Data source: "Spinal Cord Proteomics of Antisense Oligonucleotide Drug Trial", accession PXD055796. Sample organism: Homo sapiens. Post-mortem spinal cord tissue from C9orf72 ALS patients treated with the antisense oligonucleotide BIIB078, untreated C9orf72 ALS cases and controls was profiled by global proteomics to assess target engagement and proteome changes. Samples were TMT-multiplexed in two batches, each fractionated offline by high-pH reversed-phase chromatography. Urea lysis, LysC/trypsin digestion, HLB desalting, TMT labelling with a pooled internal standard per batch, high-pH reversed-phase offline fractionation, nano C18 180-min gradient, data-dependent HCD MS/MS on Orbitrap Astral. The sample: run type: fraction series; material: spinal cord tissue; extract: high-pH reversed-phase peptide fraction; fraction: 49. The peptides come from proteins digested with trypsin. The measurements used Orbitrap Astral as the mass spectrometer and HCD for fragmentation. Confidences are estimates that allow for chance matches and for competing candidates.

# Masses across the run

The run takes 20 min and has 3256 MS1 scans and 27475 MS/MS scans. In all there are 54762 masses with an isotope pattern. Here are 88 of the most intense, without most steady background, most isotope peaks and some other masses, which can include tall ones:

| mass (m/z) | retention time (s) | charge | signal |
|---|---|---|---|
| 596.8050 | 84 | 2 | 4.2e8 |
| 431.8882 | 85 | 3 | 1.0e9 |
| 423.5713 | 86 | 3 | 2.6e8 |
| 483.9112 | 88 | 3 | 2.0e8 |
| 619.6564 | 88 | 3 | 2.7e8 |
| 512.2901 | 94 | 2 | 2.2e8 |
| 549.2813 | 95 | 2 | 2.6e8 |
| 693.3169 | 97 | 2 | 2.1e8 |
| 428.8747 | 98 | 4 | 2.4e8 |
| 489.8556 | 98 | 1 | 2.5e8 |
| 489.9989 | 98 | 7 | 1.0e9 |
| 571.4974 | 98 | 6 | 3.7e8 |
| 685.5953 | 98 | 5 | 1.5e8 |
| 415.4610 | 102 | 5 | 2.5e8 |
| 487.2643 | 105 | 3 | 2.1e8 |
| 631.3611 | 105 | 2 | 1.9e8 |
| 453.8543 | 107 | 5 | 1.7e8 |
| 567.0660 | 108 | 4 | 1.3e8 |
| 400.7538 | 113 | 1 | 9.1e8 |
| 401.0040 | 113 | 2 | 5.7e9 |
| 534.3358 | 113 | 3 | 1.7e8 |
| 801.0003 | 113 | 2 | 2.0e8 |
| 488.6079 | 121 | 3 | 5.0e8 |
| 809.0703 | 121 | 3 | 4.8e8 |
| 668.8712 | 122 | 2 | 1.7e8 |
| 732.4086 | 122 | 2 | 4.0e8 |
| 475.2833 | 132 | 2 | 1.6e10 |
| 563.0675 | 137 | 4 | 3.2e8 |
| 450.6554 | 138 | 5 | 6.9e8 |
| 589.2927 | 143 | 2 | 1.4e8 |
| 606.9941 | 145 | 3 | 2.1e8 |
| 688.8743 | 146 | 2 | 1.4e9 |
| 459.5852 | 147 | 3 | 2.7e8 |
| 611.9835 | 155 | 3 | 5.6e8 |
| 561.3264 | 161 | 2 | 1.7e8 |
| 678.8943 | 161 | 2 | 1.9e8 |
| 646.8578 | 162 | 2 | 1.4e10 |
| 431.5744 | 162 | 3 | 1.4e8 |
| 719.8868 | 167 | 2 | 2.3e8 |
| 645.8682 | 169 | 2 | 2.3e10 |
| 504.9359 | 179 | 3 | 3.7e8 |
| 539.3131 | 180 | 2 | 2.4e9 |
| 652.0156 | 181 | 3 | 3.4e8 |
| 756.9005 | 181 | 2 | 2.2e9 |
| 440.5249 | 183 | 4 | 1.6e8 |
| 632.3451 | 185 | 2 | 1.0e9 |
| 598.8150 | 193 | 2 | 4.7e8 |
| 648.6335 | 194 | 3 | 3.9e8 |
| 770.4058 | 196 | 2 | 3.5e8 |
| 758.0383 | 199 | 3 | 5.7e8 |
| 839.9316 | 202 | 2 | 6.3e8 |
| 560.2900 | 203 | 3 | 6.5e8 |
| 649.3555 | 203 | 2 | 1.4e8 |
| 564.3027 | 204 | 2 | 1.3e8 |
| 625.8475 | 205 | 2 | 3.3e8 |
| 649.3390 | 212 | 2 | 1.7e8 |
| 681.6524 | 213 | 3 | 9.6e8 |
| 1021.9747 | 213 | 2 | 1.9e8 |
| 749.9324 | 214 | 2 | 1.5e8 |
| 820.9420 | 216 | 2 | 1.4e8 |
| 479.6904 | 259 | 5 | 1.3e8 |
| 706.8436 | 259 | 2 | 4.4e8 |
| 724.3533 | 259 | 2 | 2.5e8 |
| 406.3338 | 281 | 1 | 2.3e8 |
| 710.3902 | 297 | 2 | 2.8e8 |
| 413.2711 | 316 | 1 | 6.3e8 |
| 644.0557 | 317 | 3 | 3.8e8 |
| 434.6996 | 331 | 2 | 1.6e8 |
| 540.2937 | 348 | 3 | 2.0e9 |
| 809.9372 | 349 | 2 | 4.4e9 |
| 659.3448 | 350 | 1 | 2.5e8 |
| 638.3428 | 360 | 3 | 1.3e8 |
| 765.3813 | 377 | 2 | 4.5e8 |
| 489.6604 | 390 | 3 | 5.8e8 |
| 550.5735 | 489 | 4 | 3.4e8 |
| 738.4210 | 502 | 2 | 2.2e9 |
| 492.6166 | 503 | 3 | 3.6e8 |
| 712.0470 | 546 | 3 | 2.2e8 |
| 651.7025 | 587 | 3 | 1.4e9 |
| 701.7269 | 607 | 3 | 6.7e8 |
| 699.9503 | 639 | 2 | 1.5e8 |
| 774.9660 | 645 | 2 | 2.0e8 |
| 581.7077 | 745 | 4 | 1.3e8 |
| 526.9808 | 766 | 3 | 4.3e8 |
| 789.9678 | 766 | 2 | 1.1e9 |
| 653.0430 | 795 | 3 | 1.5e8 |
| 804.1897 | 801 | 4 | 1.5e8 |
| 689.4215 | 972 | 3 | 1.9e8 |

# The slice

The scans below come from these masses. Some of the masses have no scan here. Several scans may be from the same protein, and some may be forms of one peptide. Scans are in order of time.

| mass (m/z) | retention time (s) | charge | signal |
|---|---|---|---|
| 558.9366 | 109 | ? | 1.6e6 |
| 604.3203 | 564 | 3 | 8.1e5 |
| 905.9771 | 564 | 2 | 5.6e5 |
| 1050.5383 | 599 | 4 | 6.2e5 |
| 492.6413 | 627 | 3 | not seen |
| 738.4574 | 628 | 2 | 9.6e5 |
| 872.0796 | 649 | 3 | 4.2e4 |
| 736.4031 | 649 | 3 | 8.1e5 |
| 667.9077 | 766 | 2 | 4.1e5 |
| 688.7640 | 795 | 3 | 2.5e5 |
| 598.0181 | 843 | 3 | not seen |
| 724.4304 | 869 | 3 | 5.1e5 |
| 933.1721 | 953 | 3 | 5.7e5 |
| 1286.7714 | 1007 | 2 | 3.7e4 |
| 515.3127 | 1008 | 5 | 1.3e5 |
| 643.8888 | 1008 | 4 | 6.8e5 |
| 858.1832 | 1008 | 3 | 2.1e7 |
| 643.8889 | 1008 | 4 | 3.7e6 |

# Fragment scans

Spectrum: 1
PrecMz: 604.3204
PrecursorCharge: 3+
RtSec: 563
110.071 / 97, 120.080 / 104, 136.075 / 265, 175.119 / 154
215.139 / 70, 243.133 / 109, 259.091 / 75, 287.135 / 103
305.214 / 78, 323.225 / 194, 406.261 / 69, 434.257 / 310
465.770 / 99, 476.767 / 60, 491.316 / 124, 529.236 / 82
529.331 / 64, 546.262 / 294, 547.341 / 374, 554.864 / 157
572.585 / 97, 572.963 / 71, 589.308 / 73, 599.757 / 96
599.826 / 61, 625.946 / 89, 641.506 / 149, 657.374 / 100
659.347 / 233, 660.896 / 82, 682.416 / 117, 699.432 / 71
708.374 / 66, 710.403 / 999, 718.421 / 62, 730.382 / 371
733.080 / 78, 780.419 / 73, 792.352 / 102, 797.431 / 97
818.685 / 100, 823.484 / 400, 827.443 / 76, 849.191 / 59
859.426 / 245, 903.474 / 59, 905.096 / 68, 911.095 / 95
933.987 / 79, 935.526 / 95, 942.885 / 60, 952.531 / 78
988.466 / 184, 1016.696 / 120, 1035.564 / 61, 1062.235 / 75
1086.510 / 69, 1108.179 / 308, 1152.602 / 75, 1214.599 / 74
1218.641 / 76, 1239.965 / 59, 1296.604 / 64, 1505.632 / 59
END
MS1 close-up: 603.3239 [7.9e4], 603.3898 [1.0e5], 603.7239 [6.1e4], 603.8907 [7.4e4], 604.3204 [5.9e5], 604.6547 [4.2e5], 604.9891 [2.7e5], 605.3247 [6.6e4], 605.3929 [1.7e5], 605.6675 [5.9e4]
Assigned peaks: 136.075 [immonium Y]; 175.119 [y1]; 215.139 [internal LE-CO]; 243.133 [internal LE]; 259.091 [internal EE]; 287.135 [y2-NH3]; 305.214 [whole tag]; 406.261 [a1]; 434.257 [b1]; 529.236 [y4-NH3]; 529.331 [b2-H2O]; 546.262 [y4]; 547.341 [b2]; 659.347 [y5]; 710.403 [b3]; 730.382 [y6]; 823.484 [b4]; 859.426 [y7]; 952.531 [b5]; 988.466 [y8]; 1152.602 [b7]
Peptide call: [+304.2071]-ELYLEEALQNER (secure, 99%)
Protein: Ethylmalonyl-CoA decarboxylase (ECHDC1, Q9NTX5)

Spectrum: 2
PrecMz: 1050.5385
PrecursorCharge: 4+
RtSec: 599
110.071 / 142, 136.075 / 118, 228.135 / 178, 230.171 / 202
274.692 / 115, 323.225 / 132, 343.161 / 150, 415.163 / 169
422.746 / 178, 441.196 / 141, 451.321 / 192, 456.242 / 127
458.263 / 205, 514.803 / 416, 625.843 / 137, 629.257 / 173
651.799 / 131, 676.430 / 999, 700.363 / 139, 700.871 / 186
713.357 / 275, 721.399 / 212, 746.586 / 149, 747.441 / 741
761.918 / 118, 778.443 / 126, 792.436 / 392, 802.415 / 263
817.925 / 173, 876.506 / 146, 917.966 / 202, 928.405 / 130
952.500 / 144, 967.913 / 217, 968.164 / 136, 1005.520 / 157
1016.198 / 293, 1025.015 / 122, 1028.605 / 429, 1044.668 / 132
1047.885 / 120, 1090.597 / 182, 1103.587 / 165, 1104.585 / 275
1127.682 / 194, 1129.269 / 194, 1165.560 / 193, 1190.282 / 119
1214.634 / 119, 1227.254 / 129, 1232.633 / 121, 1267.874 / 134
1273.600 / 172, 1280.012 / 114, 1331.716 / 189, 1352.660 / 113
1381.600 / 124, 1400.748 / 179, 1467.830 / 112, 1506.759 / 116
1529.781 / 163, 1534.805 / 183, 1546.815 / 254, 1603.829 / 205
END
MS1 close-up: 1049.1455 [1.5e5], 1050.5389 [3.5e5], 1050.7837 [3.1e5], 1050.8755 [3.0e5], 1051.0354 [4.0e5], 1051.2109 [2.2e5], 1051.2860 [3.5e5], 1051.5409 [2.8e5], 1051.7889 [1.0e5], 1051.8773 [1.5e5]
Assigned peaks: 110.071 [immonium H]; 343.161 [internal VQD]; 451.321 [y1]; 700.871 [y10²⁺]; 747.441 [b5]; 1028.605 [b8]; 1127.682 [b9]; 1165.560 [y19²⁺]; 1273.600 [y21²⁺]; 1400.748 [y10]; 1529.781 [y11]
Peptide call: [+304.2071]-LASGNPAIVQDAIVESSEGEAAQQEPEHGEDTIAK[+304.2071] (uncertain, 60%)
Protein: WD repeat and FYVE domain-containing protein 3 (WDFY3, Q8IZQ1), if the peptide is right

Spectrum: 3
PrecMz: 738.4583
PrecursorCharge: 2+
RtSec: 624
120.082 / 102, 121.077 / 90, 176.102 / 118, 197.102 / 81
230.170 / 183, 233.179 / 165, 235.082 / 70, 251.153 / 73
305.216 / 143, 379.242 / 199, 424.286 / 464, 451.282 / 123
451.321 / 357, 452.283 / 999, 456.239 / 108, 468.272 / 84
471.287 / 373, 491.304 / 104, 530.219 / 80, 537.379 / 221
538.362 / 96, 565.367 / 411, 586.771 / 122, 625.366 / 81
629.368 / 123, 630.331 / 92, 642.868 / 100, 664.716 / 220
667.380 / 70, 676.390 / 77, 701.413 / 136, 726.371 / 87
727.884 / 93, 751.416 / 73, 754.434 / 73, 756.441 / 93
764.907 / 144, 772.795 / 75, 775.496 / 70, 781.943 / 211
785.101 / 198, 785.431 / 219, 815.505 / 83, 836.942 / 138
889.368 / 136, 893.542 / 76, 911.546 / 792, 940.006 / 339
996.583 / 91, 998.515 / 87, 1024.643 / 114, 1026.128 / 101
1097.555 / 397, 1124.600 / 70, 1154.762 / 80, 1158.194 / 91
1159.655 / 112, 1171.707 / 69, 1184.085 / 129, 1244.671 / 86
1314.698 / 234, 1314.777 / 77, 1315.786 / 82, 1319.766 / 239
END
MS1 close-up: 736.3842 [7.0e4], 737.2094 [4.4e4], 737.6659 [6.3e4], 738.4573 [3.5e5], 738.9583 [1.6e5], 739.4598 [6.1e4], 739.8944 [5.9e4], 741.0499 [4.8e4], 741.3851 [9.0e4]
Assigned peaks: 120.082 [immonium F]; 305.216 [whole tag]; 424.286 [a1]; 451.321 [y1]; 452.283 [b1]; 537.379 [a2]; 538.362 [y2]; 565.367 [b2]; 701.413 [y3]; 775.496 [b4]; 893.542 [y5-H2O]; 911.546 [y5]; 1024.643 [y6]
Peptide call: [+304.2071]-FIPLYSK[+304.2071] (secure, 98%)
Protein: Ubiquitin carboxyl-terminal hydrolase 10 (USP10, Q14694)

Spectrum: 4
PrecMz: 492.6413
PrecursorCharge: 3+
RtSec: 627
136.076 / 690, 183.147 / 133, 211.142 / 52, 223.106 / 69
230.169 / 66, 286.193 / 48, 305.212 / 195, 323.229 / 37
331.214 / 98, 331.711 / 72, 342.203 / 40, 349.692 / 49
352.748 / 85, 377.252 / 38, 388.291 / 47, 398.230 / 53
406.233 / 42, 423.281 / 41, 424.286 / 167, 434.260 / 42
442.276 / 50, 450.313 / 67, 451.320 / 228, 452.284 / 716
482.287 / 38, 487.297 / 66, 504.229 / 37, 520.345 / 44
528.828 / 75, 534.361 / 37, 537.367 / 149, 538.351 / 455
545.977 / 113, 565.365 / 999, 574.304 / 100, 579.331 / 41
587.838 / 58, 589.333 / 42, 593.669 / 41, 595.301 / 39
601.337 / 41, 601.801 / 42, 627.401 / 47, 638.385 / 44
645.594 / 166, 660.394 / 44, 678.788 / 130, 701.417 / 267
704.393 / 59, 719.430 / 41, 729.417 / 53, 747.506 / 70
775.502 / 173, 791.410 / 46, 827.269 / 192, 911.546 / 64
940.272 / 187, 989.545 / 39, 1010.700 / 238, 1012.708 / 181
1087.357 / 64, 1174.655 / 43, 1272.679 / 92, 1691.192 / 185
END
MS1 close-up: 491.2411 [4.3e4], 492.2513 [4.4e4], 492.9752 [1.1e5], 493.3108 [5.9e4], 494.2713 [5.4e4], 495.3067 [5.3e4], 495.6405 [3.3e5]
Same neutral mass as scan 3, at another charge and at about the same time. Shared peaks include that scan's b1, b2, b4, y1, y2, y3 and y5.
Assigned peaks: 136.076 [immonium Y]; 183.147 [internal IP-CO]; 211.142 [internal IP]; 305.212 [whole tag]; 342.203 [y3-H2O²⁺]; 424.286 [a1]; 451.320 [y1]; 452.284 [b1]; 520.345 [y2-H2O]; 537.367 [a2]; 538.351 [y2]; 565.365 [b2]; 701.417 [y3]; 747.506 [a4]; 775.502 [b4]; 911.546 [y5]
Peptide call: [+304.2071]-FIPLYSK[+304.2071] (secure, 98%)
Protein: Ubiquitin carboxyl-terminal hydrolase 10 (USP10, Q14694)

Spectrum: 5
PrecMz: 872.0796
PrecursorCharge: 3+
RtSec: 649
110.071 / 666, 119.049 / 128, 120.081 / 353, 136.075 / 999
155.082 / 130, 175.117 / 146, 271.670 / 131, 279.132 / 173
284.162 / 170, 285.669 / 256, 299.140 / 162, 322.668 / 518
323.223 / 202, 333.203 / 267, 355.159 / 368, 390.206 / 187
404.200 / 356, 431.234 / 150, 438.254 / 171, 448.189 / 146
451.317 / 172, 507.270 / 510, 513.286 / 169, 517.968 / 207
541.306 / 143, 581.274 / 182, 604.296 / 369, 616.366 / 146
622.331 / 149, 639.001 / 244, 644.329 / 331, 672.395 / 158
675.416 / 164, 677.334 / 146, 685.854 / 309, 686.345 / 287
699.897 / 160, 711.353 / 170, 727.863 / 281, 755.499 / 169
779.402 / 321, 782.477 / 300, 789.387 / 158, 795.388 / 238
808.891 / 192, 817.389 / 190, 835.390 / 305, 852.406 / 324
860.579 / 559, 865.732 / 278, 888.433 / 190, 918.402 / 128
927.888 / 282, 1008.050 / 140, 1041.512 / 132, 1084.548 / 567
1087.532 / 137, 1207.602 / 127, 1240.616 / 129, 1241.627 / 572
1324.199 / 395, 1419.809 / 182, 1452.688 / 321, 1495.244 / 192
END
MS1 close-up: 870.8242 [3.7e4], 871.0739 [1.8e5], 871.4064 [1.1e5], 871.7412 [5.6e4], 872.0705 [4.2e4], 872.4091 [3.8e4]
Assigned peaks: 110.071 [immonium H]; 120.081 [immonium F]; 136.075 [immonium Y]; 175.117 [y1]; 322.668 [b3²⁺]; 355.159 [internal PAAD]; 404.200 [b4²⁺]; 507.270 [b2]; 581.274 [b8²⁺]; 644.329 [b3]; 711.353 [y5]; 789.387 [b4-H2O]; 865.732 [parent-H2O³⁺]; 1240.616 [y10]; 1241.627 [y10+i]; 1452.688 [y12]
Peptide call: [+304.2071]-SDHYPAADPDGPVFEMLYER with an M+1 precursor (uncertain, 55%)
Protein: Intermembrane lipid transfer protein VPS13D (VPS13D, Q5THJ4), if the peptide is right

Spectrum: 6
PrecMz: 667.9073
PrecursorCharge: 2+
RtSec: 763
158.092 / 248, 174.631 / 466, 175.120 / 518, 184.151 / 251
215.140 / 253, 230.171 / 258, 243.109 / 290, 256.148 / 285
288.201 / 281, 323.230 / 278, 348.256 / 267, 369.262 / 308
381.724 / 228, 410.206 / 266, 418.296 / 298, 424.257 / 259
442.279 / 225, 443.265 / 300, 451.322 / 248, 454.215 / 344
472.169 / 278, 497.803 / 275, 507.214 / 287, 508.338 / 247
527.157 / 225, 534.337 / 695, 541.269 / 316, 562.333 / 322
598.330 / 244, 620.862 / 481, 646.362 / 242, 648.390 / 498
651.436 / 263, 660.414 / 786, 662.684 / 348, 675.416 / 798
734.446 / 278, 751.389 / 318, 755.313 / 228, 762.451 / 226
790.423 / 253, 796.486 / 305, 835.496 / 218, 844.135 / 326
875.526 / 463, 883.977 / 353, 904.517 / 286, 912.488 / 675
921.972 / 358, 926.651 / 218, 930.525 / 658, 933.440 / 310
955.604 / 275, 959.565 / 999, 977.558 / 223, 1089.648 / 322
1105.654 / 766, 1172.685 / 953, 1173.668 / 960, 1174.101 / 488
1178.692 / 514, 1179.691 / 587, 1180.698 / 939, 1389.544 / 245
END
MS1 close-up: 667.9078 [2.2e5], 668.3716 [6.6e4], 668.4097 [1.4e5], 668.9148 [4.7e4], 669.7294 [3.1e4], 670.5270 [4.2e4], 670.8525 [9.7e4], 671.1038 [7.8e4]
Assigned peaks: 158.092 [y1-NH3]; 175.120 [y1]; 348.256 [a1]; 442.279 [y4-H2O]; 443.265 [y4-NH3]; 534.337 [a2]; 562.333 [b2]; 660.414 [y6]; 675.416 [b3]; 762.451 [b4]; 875.526 [b5]; 959.565 [y8]
Peptide call: [+304.2071]-AWLSILATR (secure, 99%)
Protein: Phosphoglucomutase-1 (PGM1, P36871)

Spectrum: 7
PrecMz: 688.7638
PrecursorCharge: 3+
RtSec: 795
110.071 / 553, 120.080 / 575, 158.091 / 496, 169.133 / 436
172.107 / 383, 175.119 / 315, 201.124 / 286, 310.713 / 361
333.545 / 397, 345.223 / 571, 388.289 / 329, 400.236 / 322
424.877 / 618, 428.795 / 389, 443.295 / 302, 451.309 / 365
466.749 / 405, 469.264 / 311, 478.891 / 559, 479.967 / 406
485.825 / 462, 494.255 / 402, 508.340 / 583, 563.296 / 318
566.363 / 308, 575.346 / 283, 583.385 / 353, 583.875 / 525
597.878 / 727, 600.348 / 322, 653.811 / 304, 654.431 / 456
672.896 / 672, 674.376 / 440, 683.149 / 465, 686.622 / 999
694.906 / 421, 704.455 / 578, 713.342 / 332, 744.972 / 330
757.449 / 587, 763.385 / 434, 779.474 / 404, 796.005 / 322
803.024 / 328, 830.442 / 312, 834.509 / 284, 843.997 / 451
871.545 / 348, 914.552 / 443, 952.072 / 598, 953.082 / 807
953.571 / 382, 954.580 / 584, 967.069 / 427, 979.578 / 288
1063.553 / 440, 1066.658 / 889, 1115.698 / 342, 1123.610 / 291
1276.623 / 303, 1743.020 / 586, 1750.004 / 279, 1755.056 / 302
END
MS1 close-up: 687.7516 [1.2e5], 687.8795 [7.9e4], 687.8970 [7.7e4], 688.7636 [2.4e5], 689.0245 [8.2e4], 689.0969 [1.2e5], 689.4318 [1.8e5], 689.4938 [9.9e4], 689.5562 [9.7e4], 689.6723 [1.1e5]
Assigned peaks: 120.080 [immonium F]; 158.091 [y1-NH3]; 175.119 [y1]; 345.223 [y3]; 597.878 [b5²⁺]; 654.431 [b6²⁺]; 744.972 [b8-NH3²⁺]; 757.449 [y7]; 803.024 [b9²⁺]; 1066.658 [y10]
Peptide call: [+304.2071]-FK[+304.2071]NPVLVVVDLGR (secure, 99%)
Protein: Intermembrane lipid transfer protein VPS13D (VPS13D, Q5THJ4)

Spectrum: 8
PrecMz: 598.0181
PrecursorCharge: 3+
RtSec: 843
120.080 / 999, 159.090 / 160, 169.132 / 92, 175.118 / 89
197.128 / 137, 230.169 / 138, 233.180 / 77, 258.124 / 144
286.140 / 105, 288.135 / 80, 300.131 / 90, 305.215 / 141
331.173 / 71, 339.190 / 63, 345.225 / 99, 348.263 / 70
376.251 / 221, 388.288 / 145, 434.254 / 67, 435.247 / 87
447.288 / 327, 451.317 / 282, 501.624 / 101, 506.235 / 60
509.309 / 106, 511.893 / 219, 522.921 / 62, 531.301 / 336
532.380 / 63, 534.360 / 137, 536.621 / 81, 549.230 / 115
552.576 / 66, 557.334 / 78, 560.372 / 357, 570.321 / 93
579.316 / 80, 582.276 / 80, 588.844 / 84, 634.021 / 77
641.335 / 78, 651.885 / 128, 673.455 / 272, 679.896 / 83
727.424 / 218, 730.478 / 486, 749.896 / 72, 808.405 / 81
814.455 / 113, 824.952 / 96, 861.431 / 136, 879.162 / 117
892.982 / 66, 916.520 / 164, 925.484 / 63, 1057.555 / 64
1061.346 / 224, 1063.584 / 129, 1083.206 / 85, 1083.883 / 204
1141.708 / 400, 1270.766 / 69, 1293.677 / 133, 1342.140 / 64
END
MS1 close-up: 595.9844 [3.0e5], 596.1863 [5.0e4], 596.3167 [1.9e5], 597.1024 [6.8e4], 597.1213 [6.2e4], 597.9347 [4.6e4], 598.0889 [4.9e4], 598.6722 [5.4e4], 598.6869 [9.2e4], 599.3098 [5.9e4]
Assigned peaks: 120.080 [immonium F]; 159.090 [immonium W]; 169.132 [internal PV-CO]; 175.118 [y1]; 197.128 [internal PV]; 258.124 [internal WA]; 286.140 [internal TSP]; 305.215 [whole tag]; 345.225 [y3]; 376.251 [b1]; 447.288 [b2]; 531.301 [y4]; 532.380 [a3]; 560.372 [b3]; 673.455 [b4]; 727.424 [y6]; 730.478 [b5]; 814.455 [y7]
Peptide call: [+304.2071]-AAILGFTSPVWAVR (secure, 99%)
Protein: tRNA (32-2'-O)-methyltransferase regulator THADA (THADA, Q6YHU6)

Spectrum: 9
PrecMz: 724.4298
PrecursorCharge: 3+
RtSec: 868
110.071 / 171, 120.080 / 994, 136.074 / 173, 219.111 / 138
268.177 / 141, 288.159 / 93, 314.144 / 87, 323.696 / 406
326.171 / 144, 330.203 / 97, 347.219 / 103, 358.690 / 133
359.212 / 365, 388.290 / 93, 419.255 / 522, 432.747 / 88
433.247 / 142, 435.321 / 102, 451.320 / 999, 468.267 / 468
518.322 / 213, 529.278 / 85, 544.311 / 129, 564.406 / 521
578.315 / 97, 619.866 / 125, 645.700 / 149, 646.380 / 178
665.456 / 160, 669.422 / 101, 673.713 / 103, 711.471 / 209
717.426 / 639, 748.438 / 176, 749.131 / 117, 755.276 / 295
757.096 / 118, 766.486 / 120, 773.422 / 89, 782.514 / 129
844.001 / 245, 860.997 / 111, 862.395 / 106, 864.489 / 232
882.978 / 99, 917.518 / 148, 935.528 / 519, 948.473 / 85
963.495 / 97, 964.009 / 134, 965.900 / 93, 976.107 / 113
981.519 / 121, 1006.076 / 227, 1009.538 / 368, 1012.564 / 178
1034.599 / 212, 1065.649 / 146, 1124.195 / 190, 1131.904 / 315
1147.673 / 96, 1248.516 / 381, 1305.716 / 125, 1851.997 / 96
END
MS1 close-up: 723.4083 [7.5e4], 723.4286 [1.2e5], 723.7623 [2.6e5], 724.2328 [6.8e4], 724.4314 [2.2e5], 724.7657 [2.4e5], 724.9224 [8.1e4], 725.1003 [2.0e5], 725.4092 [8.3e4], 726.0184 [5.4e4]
Assigned peaks: 120.080 [immonium F]; 219.111 [internal AF]; 314.144 [internal QNA]; 419.255 [b1]; 451.320 [y1]; 518.322 [b2]; 564.406 [y2]; 646.380 [b3]; 711.471 [y3]; 717.426 [b4]; 782.514 [y4]; 864.489 [b5]; 917.518 [b6-H2O]; 935.528 [b6]; 1034.599 [b7]; 1147.673 [b8]
Peptide call: [+304.2071]-NVQAFAVLQNAFLK[+304.2071] (secure, 99%)
Protein: WD repeat and FYVE domain-containing protein 3 (WDFY3, Q8IZQ1)

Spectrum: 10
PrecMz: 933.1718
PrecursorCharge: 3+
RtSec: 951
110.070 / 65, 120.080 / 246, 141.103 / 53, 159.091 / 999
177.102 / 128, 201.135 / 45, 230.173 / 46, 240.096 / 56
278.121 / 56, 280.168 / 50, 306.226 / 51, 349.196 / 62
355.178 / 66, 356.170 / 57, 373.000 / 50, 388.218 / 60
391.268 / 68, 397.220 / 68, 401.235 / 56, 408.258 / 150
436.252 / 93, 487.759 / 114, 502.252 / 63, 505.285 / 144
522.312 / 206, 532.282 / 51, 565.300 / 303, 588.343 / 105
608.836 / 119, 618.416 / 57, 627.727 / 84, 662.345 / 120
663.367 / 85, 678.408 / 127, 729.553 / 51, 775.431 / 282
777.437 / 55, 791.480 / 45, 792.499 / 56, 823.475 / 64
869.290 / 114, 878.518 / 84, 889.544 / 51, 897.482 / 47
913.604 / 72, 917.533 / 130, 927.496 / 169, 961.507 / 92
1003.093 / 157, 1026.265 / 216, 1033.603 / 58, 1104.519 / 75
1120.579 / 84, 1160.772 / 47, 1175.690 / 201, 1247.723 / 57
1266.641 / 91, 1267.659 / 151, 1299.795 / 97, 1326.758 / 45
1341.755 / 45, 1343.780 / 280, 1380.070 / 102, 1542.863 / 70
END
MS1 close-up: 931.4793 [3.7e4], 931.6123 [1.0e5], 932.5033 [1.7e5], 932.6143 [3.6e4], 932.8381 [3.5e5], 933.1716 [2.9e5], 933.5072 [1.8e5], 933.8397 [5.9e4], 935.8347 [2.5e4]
Assigned peaks: 110.070 [immonium H]; 120.080 [immonium F]; 159.091 [immonium W]; 355.178 [internal WPA]; 397.220 [internal PLW]; 401.235 [internal SLSL]; 408.258 [a1]; 436.252 [b1]; 505.285 [y4-NH3]; 522.312 [y4]; 565.300 [b2]; 588.343 [y11²⁺]; 662.345 [b3]; 678.408 [y6]; 775.431 [b4]; 791.480 [y7]; 878.518 [y8]; 961.507 [b5]; 1175.690 [y11]; 1266.641 [b8]; 1326.758 [y13-NH3]; 1343.780 [y13]
Peptide call: [+304.2071]-MEPLWTGFWPAPSLSLGVPLHR with an M+2 precursor (secure, 99%)
Protein: RUS family member 1 (RUSF1, Q96GQ5)

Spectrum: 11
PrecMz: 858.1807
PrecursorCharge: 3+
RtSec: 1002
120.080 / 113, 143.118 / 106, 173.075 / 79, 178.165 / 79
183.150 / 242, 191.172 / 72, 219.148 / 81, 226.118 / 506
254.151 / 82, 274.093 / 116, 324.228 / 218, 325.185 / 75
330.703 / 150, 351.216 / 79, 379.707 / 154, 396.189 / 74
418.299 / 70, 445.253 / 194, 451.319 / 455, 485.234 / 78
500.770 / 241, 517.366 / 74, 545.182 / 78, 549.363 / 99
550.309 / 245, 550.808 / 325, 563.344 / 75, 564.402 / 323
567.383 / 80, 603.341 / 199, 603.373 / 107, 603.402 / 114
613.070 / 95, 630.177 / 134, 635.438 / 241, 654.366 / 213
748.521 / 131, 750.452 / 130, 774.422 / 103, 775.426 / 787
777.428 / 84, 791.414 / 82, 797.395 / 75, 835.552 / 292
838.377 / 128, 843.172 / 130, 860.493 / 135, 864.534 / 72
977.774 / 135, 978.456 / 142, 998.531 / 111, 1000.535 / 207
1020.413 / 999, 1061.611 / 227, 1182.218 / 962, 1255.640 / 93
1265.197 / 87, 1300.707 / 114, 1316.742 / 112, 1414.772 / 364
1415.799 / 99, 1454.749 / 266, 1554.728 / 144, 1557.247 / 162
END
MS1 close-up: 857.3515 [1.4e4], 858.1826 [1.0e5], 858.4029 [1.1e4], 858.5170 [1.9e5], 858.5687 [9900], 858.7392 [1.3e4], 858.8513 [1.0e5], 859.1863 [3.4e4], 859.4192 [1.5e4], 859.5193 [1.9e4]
Assigned peaks: 324.228 [internal PLI]; 325.185 [internal PQV]; 418.299 [b1]; 451.319 [y1]; 564.402 [y2]; 635.438 [y3]; 748.521 [y4]; 775.426 [b4]; 835.552 [y5]; 1000.535 [b6]; 1414.772 [b10]
Peptide call: [+304.2071]-INQDPQVMLAPLISIALK[+304.2071] (secure, 99%)
Protein: Phosphoglucomutase-1 (PGM1, P36871)

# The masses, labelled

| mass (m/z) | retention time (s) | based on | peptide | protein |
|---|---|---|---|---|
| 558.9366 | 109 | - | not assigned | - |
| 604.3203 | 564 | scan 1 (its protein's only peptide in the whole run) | [+304.2071]-ELYLEEALQNER | ECHDC1 (rests on one peptide) |
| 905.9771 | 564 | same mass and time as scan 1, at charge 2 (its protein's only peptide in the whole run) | [+304.2071]-ELYLEEALQNER | ECHDC1 (rests on one peptide) |
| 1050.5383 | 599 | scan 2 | [+304.2071]-LASGNPAIVQDAIVESSEGEAAQQEPEHGEDTIAK[+304.2071] (uncertain) | WDFY3, if the peptide is right |
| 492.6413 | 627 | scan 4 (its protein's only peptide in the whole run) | [+304.2071]-FIPLYSK[+304.2071] | USP10 (rests on one peptide) |
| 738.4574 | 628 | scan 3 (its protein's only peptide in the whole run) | [+304.2071]-FIPLYSK[+304.2071] | USP10 (rests on one peptide) |
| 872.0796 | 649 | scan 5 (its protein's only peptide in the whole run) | [+304.2071]-SDHYPAADPDGPVFEMLYER with an M+1 precursor (uncertain) | VPS13D, if the peptide is right (rests on one peptide) |
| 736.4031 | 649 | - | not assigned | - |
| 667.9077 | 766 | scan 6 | [+304.2071]-AWLSILATR | PGM1 |
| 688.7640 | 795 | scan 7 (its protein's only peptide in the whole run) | [+304.2071]-FK[+304.2071]NPVLVVVDLGR | VPS13D (rests on one peptide) |
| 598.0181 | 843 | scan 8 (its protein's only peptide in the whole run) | [+304.2071]-AAILGFTSPVWAVR | THADA (rests on one peptide) |
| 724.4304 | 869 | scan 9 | [+304.2071]-NVQAFAVLQNAFLK[+304.2071] | WDFY3 |
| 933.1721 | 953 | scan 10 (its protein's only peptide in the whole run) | [+304.2071]-MEPLWTGFWPAPSLSLGVPLHR with an M+2 precursor | RUSF1 (rests on one peptide) |
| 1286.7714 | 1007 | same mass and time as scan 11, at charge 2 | [+304.2071]-INQDPQVMLAPLISIALK[+304.2071] | PGM1 |
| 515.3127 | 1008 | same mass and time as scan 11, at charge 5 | [+304.2071]-INQDPQVMLAPLISIALK[+304.2071] | PGM1 |
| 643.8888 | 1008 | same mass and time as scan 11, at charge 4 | [+304.2071]-INQDPQVMLAPLISIALK[+304.2071] | PGM1 |
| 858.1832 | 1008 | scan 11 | [+304.2071]-INQDPQVMLAPLISIALK[+304.2071] | PGM1 |
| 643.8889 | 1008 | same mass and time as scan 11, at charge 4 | [+304.2071]-INQDPQVMLAPLISIALK[+304.2071] | PGM1 |

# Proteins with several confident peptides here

- Scans 6 and 11: 2 peptides of Phosphoglucomutase-1 (PGM1, P36871). These scans cover residues 397-405 and 528-545 of its 562 residues.